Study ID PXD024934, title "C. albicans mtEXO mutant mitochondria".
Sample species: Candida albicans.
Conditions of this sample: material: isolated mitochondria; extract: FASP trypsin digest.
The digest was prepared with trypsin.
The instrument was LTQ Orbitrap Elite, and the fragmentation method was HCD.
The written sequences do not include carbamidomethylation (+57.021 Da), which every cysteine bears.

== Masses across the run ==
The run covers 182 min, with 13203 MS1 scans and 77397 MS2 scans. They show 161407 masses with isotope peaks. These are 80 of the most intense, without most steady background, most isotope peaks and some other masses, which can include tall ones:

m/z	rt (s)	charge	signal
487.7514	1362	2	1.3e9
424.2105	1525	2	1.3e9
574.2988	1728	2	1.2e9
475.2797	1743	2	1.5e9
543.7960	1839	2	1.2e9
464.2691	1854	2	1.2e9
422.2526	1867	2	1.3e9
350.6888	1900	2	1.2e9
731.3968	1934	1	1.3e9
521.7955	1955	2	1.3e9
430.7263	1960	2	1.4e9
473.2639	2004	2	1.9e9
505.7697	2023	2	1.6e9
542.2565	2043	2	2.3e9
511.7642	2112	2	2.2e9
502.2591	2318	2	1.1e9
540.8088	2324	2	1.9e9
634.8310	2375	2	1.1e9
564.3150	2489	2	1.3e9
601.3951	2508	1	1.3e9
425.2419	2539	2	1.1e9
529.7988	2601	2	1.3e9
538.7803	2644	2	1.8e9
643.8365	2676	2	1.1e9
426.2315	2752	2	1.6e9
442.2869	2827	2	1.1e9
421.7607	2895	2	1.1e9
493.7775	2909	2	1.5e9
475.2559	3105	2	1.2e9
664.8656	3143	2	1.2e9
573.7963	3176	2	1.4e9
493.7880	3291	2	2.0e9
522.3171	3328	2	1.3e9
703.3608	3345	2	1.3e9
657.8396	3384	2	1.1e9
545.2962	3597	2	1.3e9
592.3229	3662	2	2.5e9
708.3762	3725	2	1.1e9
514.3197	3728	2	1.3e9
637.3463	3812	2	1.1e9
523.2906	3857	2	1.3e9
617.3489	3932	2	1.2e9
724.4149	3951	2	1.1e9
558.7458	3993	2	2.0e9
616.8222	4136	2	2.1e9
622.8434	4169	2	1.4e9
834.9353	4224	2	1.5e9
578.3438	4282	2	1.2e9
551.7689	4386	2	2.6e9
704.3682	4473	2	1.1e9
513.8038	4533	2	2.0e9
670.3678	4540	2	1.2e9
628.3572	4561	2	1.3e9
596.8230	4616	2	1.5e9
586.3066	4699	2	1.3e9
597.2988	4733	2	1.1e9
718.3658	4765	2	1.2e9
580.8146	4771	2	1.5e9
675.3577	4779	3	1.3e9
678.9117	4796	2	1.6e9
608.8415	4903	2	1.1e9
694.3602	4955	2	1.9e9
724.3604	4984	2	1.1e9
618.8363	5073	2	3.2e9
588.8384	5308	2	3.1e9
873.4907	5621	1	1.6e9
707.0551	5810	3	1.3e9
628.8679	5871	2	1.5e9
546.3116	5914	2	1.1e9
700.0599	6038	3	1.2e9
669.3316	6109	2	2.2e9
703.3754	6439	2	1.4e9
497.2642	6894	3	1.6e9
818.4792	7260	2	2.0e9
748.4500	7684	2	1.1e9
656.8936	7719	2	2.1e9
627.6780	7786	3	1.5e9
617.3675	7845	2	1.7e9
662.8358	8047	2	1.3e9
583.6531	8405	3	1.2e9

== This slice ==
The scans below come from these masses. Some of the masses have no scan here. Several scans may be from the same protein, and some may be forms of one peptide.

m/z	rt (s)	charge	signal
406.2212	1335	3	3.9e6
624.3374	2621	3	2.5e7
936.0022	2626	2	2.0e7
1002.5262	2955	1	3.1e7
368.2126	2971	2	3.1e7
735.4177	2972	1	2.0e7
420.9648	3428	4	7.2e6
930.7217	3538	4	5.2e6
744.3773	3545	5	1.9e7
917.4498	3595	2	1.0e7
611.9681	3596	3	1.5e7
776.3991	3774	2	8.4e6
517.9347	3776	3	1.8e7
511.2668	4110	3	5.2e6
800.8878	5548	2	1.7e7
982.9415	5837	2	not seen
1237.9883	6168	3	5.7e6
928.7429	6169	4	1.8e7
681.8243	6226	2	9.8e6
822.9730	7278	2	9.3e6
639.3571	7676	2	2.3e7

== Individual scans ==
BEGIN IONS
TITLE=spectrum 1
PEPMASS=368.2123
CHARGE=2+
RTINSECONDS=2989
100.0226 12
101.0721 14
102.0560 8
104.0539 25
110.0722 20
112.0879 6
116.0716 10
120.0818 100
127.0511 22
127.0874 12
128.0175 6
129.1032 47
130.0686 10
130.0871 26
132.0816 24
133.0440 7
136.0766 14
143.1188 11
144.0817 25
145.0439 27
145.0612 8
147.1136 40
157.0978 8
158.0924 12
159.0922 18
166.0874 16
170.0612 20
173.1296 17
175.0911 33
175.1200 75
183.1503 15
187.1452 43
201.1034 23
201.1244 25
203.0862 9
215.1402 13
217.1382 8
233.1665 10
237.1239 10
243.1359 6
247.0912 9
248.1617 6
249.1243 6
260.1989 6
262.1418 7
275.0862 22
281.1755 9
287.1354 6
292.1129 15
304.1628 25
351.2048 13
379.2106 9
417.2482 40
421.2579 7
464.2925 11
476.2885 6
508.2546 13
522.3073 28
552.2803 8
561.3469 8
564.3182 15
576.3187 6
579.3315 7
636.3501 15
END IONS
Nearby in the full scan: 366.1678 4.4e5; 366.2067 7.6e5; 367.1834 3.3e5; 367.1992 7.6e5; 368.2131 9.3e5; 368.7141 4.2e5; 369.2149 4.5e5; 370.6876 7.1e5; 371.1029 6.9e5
Explained peaks: 175.1200 (y1), 379.2106 (y3), 579.3315 (y5), 636.3501 (y6), 157.0978 (b2), 158.0924 (y1-NH3), 129.1032 (a2), 112.0879 (immonium R-NH3), 120.0818 (immonium F)
Proposed peptide: VGSIFGR
Probability: 0.95
Protein: MHD domain-containing protein (CAALFM_C400420CA, A0A1D8PL12)

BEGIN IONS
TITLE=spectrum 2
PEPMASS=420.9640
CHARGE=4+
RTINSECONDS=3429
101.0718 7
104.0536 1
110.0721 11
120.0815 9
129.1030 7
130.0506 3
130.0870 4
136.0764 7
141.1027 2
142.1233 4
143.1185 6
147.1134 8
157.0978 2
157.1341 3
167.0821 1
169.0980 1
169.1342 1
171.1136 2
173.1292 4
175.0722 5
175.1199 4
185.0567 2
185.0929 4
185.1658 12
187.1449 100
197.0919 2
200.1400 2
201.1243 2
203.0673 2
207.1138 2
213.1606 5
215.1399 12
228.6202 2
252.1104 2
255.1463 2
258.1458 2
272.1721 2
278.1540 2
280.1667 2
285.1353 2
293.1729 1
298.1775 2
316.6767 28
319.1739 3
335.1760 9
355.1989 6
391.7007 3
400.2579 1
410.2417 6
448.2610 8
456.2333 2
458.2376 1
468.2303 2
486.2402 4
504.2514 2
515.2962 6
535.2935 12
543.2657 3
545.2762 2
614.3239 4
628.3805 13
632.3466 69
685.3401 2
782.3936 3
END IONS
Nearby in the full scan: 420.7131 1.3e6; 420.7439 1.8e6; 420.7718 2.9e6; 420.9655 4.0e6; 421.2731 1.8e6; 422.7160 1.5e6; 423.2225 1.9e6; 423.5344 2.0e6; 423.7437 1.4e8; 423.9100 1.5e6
Explained peaks: 175.1199 (y1), 319.1739 (y3), 456.2333 (y4), 228.6202 (y4^2+), 543.2657 (y5), 685.3401 (y7), 782.3936 (y8), 391.7007 (y8^2+), 203.0673 (b2), 185.0567 (b2-H2O), 175.0722 (a2), 110.0721 (immonium H), 120.0815 (immonium F)
Proposed peptide: DSALFHNLPAASHSGR via the M+1 peak
Probability: 0.90
Protein: MHD domain-containing protein (CAALFM_C400420CA, A0A1D8PL12)

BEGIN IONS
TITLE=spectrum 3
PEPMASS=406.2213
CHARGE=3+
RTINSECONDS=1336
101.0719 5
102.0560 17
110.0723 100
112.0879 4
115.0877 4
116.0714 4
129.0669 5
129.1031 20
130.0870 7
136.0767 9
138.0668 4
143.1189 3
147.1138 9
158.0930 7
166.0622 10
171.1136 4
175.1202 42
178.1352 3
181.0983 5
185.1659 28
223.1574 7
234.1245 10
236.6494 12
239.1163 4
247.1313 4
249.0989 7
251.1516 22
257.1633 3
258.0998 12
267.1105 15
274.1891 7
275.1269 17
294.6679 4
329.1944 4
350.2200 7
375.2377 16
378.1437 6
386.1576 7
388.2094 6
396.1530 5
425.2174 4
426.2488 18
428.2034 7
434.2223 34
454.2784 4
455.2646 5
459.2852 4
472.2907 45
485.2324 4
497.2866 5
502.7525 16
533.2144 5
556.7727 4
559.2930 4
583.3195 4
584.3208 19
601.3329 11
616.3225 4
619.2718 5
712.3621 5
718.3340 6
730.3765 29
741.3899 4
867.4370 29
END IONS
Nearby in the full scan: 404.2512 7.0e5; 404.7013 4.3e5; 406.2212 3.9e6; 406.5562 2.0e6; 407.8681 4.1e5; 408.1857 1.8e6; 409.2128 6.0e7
Explained peaks: 175.1202 (y1), 274.1891 (y2), 375.2377 (y3), 472.2907 (y4), 236.6494 (y4^2+), 601.3329 (y5), 730.3765 (y6), 867.4370 (y7), 434.2223 (y7^2+), 502.7525 (y8^2+), 559.2930 (y9^2+), 350.2200 (b3), 616.3225 (b5), 158.0930 (y1-NH3), 257.1633 (y2-NH3), 454.2784 (y4-H2O), 455.2646 (y4-NH3), 583.3195 (y5-H2O), 712.3621 (y6-H2O), 425.2174 (y7-H2O^2+), 185.1659 (a2), 223.1574 (int LH-CO), 239.1163 (int HE-CO), 247.1313 (int HH-CO), 249.0989 (int HE-H2O), 251.1516 (int LH), 267.1105 (int HE), 275.1269 (int HH), 378.1437 (int HEE-H2O), 388.2094 (int LHH), 396.1530 (int HEE), 533.2144 (int HHEE), 102.0560 (immonium E), 110.0723 (immonium H), 112.0879 (immonium R-NH3)
Proposed peptide: VLHHEEPTVR
Probability: 0.99
Protein: MHD domain-containing protein (CAALFM_C400420CA, A0A1D8PL12)

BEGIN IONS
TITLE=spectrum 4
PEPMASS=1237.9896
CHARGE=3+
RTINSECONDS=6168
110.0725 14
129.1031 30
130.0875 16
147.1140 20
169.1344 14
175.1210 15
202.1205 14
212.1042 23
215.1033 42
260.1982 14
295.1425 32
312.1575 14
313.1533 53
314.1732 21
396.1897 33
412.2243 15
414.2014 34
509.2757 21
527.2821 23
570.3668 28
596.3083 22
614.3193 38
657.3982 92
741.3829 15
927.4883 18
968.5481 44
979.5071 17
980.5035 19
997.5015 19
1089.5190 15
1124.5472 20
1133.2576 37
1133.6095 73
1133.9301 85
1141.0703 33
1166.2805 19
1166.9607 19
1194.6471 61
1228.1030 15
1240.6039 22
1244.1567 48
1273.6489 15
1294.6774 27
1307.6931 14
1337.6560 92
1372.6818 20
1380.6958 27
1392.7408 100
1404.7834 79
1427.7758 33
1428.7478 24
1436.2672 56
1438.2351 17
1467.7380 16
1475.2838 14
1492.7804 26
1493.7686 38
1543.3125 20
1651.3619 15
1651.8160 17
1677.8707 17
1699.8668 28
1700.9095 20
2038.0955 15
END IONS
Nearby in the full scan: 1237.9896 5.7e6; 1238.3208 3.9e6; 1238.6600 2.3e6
Explained peaks: 147.1140 (y1), 260.1982 (y2), 570.3668 (y5), 657.3982 (y6), 968.5481 (y9), 1194.6471 (y11), 1404.7834 (y13), 1244.1567 (y24^2+), 1294.6774 (y25^2+), 1392.7408 (y27^2+), 1436.2672 (y28^2+), 1543.3125 (y30^2+), 215.1033 (b2), 314.1732 (b3), 927.4883 (b9), 1307.6931 (b26^2+), 129.1031 (y1-H2O), 130.0875 (y1-NH3), 295.1425 (int PSQ-H2O), 312.1575 (int DVP), 313.1533 (int PSQ), 412.2243 (int VPSQ), 414.2014 (int PSQT), 527.2821 (int PSQTL), 614.3193 (int PSQTLS), 110.0725 (immonium H)
Proposed peptide: VDVPSQTLSPVTPTHDGFGGSVKPLPEPVDSPNVIK via the M+1 peak
Probability: 0.90
Protein: MHD domain-containing protein (CAALFM_C400420CA, A0A1D8PL12)

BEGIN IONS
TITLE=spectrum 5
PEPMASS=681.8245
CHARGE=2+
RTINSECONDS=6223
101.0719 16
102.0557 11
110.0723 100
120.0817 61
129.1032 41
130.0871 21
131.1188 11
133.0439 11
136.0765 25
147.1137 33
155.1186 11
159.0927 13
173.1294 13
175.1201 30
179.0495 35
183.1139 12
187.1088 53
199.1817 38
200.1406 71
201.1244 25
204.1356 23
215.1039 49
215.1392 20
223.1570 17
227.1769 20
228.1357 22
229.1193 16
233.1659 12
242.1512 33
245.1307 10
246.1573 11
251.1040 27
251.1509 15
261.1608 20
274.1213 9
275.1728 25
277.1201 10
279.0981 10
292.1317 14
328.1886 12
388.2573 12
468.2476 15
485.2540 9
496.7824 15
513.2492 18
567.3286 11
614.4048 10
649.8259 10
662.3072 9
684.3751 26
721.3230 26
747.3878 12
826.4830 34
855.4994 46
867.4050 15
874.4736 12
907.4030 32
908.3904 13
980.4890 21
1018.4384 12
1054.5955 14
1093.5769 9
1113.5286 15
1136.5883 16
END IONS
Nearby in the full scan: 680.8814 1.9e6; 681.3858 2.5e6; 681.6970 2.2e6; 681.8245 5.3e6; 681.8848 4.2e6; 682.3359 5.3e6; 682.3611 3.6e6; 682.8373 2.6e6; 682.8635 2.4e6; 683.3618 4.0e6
Explained peaks: 147.1137 (y1), 721.3230 (y6), 907.4030 (y7), 215.1039 (b2), 328.1886 (b3), 129.1032 (y1-H2O), 130.0871 (y1-NH3), 1018.4384 (y8-NH3), 187.1088 (a2), 101.0719 (immonium Q), 102.0557 (immonium E), 159.0927 (immonium W)
Proposed peptide: DVLQWGEEQMK
Probability: 0.99
Protein: D-arabinitol 2-dehydrogenase [ribulose-forming] (ARD, A0A1D8PPB1)

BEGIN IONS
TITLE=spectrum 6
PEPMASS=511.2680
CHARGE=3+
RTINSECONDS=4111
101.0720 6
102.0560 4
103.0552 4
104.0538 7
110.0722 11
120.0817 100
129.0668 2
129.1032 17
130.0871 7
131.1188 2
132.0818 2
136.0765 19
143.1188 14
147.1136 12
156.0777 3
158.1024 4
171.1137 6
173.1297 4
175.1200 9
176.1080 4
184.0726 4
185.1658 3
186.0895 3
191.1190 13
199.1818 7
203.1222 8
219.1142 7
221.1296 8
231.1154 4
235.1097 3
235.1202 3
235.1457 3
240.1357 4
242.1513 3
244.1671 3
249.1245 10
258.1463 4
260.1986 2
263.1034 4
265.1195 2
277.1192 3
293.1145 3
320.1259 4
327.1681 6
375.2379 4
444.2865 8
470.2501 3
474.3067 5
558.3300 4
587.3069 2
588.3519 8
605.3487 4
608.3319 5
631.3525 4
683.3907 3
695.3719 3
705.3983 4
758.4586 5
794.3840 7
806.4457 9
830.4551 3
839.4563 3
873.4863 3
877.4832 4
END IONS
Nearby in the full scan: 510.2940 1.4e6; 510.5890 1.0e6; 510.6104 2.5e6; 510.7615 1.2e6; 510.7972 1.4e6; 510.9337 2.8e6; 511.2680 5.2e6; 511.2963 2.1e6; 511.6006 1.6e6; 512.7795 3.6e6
Explained peaks: 175.1200 (y1), 375.2379 (y3), 474.3067 (y4), 605.3487 (y5), 277.1192 (b2), 249.1245 (a2), 101.0720 (immonium Q), 102.0560 (immonium E), 104.0538 (immonium M), 110.0722 (immonium H), 120.0817 (immonium F)
Proposed peptide: FEPHQSSLMVSIR via the M+1 peak
Probability: 0.45
Protein: MHD domain-containing protein (CAALFM_C400420CA, A0A1D8PL12), if the peptide is right

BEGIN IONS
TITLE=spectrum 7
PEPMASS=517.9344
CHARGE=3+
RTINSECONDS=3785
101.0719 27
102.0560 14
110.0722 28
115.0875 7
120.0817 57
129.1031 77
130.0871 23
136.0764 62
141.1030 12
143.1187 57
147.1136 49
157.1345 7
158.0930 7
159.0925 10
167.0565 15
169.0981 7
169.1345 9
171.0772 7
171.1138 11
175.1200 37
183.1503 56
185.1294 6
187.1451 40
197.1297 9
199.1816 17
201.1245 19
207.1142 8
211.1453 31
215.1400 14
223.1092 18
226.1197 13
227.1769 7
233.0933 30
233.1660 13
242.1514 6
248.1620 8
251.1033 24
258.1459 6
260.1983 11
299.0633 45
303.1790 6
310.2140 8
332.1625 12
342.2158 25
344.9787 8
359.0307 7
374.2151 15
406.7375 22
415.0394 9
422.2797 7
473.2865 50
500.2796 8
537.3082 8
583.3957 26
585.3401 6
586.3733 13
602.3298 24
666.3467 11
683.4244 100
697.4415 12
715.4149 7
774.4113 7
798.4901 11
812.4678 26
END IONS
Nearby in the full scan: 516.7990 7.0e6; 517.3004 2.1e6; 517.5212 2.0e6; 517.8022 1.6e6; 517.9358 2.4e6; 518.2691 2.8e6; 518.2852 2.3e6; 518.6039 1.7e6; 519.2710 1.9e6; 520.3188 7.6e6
Explained peaks: 147.1136 (y1), 422.2797 (y3), 537.3082 (y4), 666.3467 (y5), 169.0981 (b2), 129.1031 (y1-H2O), 130.0871 (y1-NH3), 141.1030 (a2), 101.0719 (immonium Q), 102.0560 (immonium E), 120.0817 (immonium F)
Proposed peptide: APQSFQNLEDFKK
Probability: 0.90
Protein: MHD domain-containing protein (CAALFM_C400420CA, A0A1D8PL12)
Further peaks fit a co-eluting peptide: YSVPIVAAGR, 2+, precursor 516.80. Ions: 175.1200 (y1), 251.1033 (b2), 303.1790 (y3), 374.2151 (y4), 473.2865 (y5), 586.3733 (y6), 683.4244 (y7)

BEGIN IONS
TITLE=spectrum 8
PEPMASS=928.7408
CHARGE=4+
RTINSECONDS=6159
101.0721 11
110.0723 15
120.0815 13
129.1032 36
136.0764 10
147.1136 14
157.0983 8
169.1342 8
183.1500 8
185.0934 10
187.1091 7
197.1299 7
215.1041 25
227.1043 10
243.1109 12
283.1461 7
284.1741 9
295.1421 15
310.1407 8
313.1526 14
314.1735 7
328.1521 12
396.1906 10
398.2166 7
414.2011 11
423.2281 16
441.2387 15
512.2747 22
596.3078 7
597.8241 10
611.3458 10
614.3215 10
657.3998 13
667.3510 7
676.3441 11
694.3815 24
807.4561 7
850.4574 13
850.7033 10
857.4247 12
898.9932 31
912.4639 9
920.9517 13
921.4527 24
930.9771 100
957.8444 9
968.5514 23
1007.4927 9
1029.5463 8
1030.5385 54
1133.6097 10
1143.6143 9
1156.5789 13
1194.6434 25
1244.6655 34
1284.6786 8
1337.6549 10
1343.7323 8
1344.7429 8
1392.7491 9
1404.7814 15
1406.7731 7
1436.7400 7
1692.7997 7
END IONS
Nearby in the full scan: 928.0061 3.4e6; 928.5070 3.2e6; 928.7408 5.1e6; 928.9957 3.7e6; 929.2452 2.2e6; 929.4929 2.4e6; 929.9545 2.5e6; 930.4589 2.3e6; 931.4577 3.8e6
Explained peaks: 147.1136 (y1), 657.3998 (y6), 968.5514 (y9), 1194.6434 (y11), 597.8241 (y11^2+), 1404.7814 (y13), 1392.7491 (y27^2+), 957.8444 (y28^3+), 215.1041 (b2), 314.1735 (b3), 129.1032 (y1-H2O), 694.3815 (y13-NH3^2+), 857.4247 (b17-H2O^2+), 930.9771 (b18-H2O^2+), 187.1091 (a2), 295.1421 (int PSQ-H2O), 313.1526 (int PSQ), 414.2011 (int PSQT), 423.2281 (int PEPV), 614.3215 (int PSQTLS), 101.0721 (immonium Q), 110.0723 (immonium H), 120.0815 (immonium F)
Proposed peptide: VDVPSQTLSPVTPTHDGFGGSVKPLPEPVDSPNVIK via the M+1 peak
Probability: 0.80
Could also be: VDVPSQ[+0.9840]TLSPVTPTHDGFGGSVKPLPEPVDSPNVIK, probability 0.05
The 1 Da shift has two readings: isotope or deamidation.
Protein: MHD domain-containing protein (CAALFM_C400420CA, A0A1D8PL12)

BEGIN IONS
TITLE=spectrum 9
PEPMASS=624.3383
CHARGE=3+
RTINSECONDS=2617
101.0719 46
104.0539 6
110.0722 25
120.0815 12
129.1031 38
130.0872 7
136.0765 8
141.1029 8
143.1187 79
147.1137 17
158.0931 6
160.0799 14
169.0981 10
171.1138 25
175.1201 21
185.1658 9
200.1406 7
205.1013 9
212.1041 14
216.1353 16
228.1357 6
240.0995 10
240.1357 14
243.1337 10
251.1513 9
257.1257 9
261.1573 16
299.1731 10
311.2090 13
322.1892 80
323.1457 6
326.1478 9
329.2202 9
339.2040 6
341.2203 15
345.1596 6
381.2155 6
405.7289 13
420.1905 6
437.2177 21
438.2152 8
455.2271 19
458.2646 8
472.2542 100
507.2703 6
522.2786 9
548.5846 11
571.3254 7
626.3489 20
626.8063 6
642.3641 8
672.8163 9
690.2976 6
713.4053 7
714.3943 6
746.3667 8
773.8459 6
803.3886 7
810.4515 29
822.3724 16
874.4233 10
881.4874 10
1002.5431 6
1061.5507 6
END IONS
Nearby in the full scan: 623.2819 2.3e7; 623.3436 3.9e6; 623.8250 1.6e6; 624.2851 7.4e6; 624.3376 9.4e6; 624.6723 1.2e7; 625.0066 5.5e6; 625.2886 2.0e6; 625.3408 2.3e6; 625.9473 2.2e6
Explained peaks: 147.1137 (y1), 261.1573 (y2), 472.2542 (y4), 571.3254 (y5), 642.3641 (y6), 713.4053 (y7), 810.4515 (y8), 405.7289 (y8^2+), 881.4874 (y9), 171.1138 (b2), 299.1731 (b3), 1061.5507 (b10), 129.1031 (y1-H2O), 130.0872 (y1-NH3), 455.2271 (y4-NH3), 522.2786 (b10-H2O^2+), 143.1187 (a2), 240.1357 (int APA), 322.1892 (int HLA), 323.1457 (int GQH), 326.1478 (int PNN), 339.2040 (int PAAV), 101.0719 (immonium Q), 110.0722 (immonium H)
Proposed peptide: GLQQQGQHLAPAAVPNNK
Probability: 0.99
Protein: MHD domain-containing protein (CAALFM_C400420CA, A0A1D8PL12)

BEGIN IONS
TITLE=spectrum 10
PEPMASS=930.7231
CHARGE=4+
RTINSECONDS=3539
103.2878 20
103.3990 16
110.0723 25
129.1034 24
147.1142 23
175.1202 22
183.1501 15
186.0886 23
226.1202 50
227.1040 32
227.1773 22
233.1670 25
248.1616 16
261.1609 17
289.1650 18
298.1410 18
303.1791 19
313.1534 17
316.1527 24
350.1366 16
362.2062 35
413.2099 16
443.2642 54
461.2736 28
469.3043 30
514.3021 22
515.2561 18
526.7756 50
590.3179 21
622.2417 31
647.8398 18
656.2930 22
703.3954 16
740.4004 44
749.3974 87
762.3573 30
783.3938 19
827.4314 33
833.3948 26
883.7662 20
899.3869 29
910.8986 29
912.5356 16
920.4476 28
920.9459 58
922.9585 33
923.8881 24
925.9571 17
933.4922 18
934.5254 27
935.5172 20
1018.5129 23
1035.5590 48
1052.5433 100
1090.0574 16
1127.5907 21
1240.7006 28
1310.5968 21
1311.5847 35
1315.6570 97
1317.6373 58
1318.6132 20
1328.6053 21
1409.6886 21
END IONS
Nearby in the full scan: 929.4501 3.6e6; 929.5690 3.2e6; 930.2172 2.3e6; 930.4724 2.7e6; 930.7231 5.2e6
Explained peaks: 147.1142 (y1), 443.2642 (y4), 514.3021 (y5), 740.4004 (y7), 827.4314 (y8), 1052.5433 (y10), 526.7756 (y10^2+), 647.8398 (y12^2+), 1328.6053 (b11), 129.1034 (y1-H2O), 899.3869 (b7-NH3), 1310.5968 (b11-H2O), 1311.5847 (b11-NH3), 656.2930 (b11-NH3^2+), 298.1410 (int PEA), 313.1534 (int PQS), 316.1527 (int LSD), 110.0723 (immonium H)
Proposed peptide: QHEQHQQPLSDPLPHAEKPQPEIPQSPEAPQAK via the M+3 peak
Probability: 0.90
Protein: MHD domain-containing protein (CAALFM_C400420CA, A0A1D8PL12)

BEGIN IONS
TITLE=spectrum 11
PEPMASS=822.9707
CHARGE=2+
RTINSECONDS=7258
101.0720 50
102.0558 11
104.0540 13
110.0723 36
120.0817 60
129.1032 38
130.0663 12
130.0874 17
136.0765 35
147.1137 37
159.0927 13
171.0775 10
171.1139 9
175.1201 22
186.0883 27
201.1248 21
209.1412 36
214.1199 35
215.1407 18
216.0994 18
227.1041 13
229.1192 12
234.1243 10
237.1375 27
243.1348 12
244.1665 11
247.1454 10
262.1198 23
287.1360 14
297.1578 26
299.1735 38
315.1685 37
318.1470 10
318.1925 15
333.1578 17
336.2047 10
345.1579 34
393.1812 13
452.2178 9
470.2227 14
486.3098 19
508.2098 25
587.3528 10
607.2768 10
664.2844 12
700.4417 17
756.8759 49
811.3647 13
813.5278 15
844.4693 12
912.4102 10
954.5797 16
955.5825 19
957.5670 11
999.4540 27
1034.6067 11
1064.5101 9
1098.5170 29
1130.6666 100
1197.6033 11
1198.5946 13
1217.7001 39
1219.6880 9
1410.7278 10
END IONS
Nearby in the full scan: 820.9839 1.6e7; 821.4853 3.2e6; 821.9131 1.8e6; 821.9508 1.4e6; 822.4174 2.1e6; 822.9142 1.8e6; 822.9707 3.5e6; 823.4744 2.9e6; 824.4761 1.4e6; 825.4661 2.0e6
Explained peaks: 175.1201 (y1), 486.3098 (y4), 587.3528 (y5), 700.4417 (y6), 813.5278 (y7), 1130.6666 (y10), 1217.7001 (y11), 214.1199 (b2), 315.1685 (b3), 297.1578 (b3-H2O), 318.1470 (int PGY), 136.0765 (immonium Y)
Proposed peptide: VNTLSPGYILTPLTR
Probability: 0.99
Protein: D-arabinitol 2-dehydrogenase [ribulose-forming] (ARD, A0A1D8PPB1)

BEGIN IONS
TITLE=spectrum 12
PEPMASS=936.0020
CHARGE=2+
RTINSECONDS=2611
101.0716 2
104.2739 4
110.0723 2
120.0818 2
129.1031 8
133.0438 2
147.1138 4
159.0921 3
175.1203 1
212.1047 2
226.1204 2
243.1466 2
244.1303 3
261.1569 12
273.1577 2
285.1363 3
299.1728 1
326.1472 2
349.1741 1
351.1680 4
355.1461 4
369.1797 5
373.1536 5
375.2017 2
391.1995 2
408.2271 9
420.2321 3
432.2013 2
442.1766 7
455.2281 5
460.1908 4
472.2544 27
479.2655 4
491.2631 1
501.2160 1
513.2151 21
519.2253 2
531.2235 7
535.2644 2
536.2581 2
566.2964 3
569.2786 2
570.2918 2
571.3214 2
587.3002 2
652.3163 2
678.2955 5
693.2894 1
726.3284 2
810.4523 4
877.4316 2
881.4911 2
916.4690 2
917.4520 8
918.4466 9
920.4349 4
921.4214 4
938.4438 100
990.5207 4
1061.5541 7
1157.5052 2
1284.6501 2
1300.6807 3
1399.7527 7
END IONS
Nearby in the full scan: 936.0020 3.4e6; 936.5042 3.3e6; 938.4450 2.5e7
Same neutral mass as scan 9, at another charge and at about the same time. The peaks in common include scan 9's b3, b10, y1, y2, y4, y5, y8 and y9.
Explained peaks: 147.1138 (y1), 261.1569 (y2), 375.2017 (y3), 472.2544 (y4), 571.3214 (y5), 810.4523 (y8), 881.4911 (y9), 299.1728 (b3), 877.4316 (b8), 990.5207 (b9), 1061.5541 (b10), 1300.6807 (b13), 1399.7527 (b14), 129.1031 (y1-H2O), 243.1466 (y2-H2O), 244.1303 (y2-NH3), 455.2281 (y4-NH3), 326.1472 (int PNN), 101.0716 (immonium Q), 110.0723 (immonium H)
Proposed peptide: GLQQQGQHLAPAAVPNNK
Probability: 0.99
Protein: MHD domain-containing protein (CAALFM_C400420CA, A0A1D8PL12)

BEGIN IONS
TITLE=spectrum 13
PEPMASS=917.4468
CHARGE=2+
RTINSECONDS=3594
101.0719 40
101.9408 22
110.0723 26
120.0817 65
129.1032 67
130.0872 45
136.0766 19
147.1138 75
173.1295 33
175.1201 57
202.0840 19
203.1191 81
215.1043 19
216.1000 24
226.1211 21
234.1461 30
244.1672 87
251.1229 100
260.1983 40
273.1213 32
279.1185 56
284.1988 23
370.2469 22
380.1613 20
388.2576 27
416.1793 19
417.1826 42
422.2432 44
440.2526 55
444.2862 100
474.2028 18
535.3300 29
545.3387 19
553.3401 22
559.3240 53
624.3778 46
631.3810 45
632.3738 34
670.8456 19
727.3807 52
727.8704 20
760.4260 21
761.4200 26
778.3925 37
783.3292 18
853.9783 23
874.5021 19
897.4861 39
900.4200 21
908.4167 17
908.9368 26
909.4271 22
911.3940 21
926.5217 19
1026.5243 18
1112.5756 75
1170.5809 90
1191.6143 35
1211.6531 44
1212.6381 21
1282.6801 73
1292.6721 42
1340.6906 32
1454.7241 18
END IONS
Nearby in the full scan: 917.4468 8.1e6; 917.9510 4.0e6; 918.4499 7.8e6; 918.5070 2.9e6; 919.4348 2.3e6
Explained peaks: 147.1138 (y1), 260.1983 (y2), 388.2576 (y3), 631.3810 (y6), 760.4260 (y7), 897.4861 (y8), 1026.5243 (y9), 1170.5809 (y11), 1340.6906 (y13), 670.8456 (y13^2+), 1454.7241 (y14), 727.8704 (y14^2+), 778.3925 (y15^2+), 279.1185 (b2), 380.1613 (b3), 129.1032 (y1-H2O), 130.0872 (y1-NH3), 370.2469 (y3-H2O), 251.1229 (a2), 908.9368 (p-NH3^2+), 273.1213 (int TNG), 101.0719 (immonium Q), 110.0723 (immonium H), 120.0817 (immonium F)
Proposed peptide: FMTNGLGSEHESGVQIK
Probability: 0.99
Protein: MHD domain-containing protein (CAALFM_C400420CA, A0A1D8PL12)

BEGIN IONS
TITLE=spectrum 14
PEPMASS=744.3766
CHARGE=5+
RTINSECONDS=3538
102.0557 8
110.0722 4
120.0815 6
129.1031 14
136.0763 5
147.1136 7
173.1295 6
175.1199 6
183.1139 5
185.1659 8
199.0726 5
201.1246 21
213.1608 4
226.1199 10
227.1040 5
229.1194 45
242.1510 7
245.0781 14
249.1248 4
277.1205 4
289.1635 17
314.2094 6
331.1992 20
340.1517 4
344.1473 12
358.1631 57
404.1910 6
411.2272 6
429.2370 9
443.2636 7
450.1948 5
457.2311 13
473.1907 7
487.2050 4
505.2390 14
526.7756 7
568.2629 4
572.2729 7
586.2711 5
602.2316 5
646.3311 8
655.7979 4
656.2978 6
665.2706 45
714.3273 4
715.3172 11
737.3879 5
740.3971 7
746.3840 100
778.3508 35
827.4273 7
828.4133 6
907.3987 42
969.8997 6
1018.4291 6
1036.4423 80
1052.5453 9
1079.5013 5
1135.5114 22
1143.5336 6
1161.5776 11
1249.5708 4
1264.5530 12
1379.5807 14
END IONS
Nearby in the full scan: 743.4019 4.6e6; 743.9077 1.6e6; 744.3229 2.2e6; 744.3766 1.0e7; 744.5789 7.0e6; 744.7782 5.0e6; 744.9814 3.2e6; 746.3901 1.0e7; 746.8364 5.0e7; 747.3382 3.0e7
Explained peaks: 147.1136 (y1), 443.2636 (y4), 740.3971 (y7), 827.4273 (y8), 1052.5453 (y10), 526.7756 (y10^2+), 129.1031 (y1-H2O), 201.1246 (y2-NH3), 450.1948 (b7-NH3^2+), 655.7979 (b11-H2O^2+), 656.2978 (b11-NH3^2+), 102.0557 (immonium E), 110.0722 (immonium H)
Proposed peptide: QHEQHQQPLSDPLPHAEKPQPEIPQSPEAPQAK via the M+1 peak
Probability: 0.40
Could also be: QHEQHQQ[+0.9840]PLSDPLPHAEKPQPEIPQSPEAPQAK, probability 0.05
The 1 Da shift has two readings: isotope or deamidation.
Protein: MHD domain-containing protein (CAALFM_C400420CA, A0A1D8PL12), if the peptide is right

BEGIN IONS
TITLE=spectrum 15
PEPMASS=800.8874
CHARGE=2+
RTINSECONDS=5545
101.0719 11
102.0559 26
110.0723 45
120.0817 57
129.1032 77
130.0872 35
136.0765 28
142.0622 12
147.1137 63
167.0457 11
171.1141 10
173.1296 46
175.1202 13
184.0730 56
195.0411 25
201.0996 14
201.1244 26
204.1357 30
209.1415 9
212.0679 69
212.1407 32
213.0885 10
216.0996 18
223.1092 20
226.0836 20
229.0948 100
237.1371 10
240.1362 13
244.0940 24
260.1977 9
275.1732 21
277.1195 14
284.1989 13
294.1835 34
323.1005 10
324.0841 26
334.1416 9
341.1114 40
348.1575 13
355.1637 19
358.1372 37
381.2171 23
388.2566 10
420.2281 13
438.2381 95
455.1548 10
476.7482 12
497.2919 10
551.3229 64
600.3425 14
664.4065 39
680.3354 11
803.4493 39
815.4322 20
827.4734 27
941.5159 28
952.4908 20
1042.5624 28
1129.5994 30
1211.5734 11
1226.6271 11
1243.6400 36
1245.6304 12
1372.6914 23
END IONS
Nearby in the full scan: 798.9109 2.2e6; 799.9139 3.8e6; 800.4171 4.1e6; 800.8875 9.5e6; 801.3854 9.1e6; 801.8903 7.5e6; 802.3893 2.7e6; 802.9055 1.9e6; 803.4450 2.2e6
Explained peaks: 147.1137 (y1), 294.1835 (y2), 381.2171 (y3), 438.2381 (y4), 551.3229 (y5), 664.4065 (y6), 827.4734 (y7), 941.5159 (y8), 1042.5624 (y9), 1129.5994 (y10), 1243.6400 (y11), 1372.6914 (y12), 229.0948 (b2), 358.1372 (b3), 129.1032 (y1-H2O), 130.0872 (y1-NH3), 420.2281 (y4-H2O), 212.0679 (b2-NH3), 341.1114 (b3-NH3), 455.1548 (b4-NH3), 201.0996 (a2), 171.1141 (int LG), 216.0996 (int TN), 226.0836 (int NE-H2O), 244.0940 (int NE), 284.1989 (int LLG), 102.0559 (immonium E), 120.0817 (immonium F), 136.0765 (immonium Y)
Proposed peptide: NNENSTNYLLGSFK
Probability: 0.99
Protein: MHD domain-containing protein (CAALFM_C400420CA, A0A1D8PL12)

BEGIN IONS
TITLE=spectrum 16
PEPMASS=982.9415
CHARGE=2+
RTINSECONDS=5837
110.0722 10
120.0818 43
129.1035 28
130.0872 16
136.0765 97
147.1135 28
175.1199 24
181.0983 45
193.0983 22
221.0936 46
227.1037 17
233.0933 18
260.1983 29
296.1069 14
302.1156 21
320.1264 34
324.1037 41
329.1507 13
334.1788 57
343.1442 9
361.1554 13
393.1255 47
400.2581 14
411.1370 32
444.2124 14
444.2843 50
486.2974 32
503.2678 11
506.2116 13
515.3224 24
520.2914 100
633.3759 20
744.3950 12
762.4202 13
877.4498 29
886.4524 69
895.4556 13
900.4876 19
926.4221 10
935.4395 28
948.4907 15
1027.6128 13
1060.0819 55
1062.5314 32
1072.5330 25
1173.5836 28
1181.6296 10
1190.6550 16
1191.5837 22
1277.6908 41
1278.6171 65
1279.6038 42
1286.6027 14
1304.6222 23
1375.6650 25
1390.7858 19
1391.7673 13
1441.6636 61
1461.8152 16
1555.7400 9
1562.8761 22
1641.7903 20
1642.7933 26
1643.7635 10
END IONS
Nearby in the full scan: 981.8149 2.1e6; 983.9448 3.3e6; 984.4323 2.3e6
Explained peaks: 175.1199 (y1), 520.2914 (y4), 633.3759 (y5), 762.4202 (y6), 948.4907 (y8), 1062.5314 (y9), 1191.5837 (y10), 1278.6171 (y11), 1441.6636 (y12), 1641.7903 (y14), 324.1037 (b2), 411.1370 (b3), 503.2678 (y4-NH3), 393.1255 (b3-H2O), 506.2116 (b4-H2O), 296.1069 (a2), 343.1442 (int CSI-H2O), 361.1554 (int CSI), 120.0818 (immonium F), 136.0765 (immonium Y), 1642.7933 (y14 M+1)
Proposed peptide: YCSIYSENGEEIPTFR
Probability: 0.99
Protein: MHD domain-containing protein (CAALFM_C400420CA, A0A1D8PL12)

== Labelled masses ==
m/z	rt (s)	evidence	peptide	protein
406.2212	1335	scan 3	VLHHEEPTVR	MHD domain-containing protein (A0A1D8PL12)
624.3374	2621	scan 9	GLQQQGQHLAPAAVPNNK	MHD domain-containing protein (A0A1D8PL12)
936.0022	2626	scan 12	GLQQQGQHLAPAAVPNNK	MHD domain-containing protein (A0A1D8PL12)
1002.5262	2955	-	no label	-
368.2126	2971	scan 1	VGSIFGR	MHD domain-containing protein (A0A1D8PL12)
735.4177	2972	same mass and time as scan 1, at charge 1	VGSIFGR	MHD domain-containing protein (A0A1D8PL12)
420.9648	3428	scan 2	DSALFHNLPAASHSGR via the M+1 peak	MHD domain-containing protein (A0A1D8PL12)
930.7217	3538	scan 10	QHEQHQQPLSDPLPHAEKPQPEIPQSPEAPQAK via the M+3 peak	MHD domain-containing protein (A0A1D8PL12)
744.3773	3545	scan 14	QHEQHQQPLSDPLPHAEKPQPEIPQSPEAPQAK via the M+1 peak (only a guess)	MHD domain-containing protein (A0A1D8PL12), if the peptide is right
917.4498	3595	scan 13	FMTNGLGSEHESGVQIK	MHD domain-containing protein (A0A1D8PL12)
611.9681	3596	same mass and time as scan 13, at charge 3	FMTNGLGSEHESGVQIK	MHD domain-containing protein (A0A1D8PL12)
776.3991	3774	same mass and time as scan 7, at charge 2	APQSFQNLEDFKK	MHD domain-containing protein (A0A1D8PL12)
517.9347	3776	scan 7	APQSFQNLEDFKK	MHD domain-containing protein (A0A1D8PL12)
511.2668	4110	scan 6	FEPHQSSLMVSIR via the M+1 peak (only a guess)	MHD domain-containing protein (A0A1D8PL12), if the peptide is right
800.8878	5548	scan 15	NNENSTNYLLGSFK	MHD domain-containing protein (A0A1D8PL12)
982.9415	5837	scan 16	YCSIYSENGEEIPTFR	MHD domain-containing protein (A0A1D8PL12)
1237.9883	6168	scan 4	VDVPSQTLSPVTPTHDGFGGSVKPLPEPVDSPNVIK via the M+1 peak	MHD domain-containing protein (A0A1D8PL12)
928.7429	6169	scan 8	VDVPSQTLSPVTPTHDGFGGSVKPLPEPVDSPNVIK via the M+1 peak (uncertain)	MHD domain-containing protein (A0A1D8PL12)
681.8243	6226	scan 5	DVLQWGEEQMK	ARD
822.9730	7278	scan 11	VNTLSPGYILTPLTR	ARD
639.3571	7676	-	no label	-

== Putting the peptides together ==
- Scans 1, 2, 3, 4, 7, 8, 9, 10, 12, 13, 15 and 16: 10 peptides of MHD domain-containing protein (CAALFM_C400420CA, A0A1D8PL12). These scans cover residues 150-162, 189-202, 225-242, 268-274, 335-367, 398-433, 532-557, 759-775 and 785-800 of its 811 residues. Scans 6 and 14 may belong here too.
- Scans 5 and 11: 2 peptides of D-arabinitol 2-dehydrogenase [ribulose-forming] (ARD, A0A1D8PPB1). These scans cover residues 62-72 and 209-223 of its 281 residues.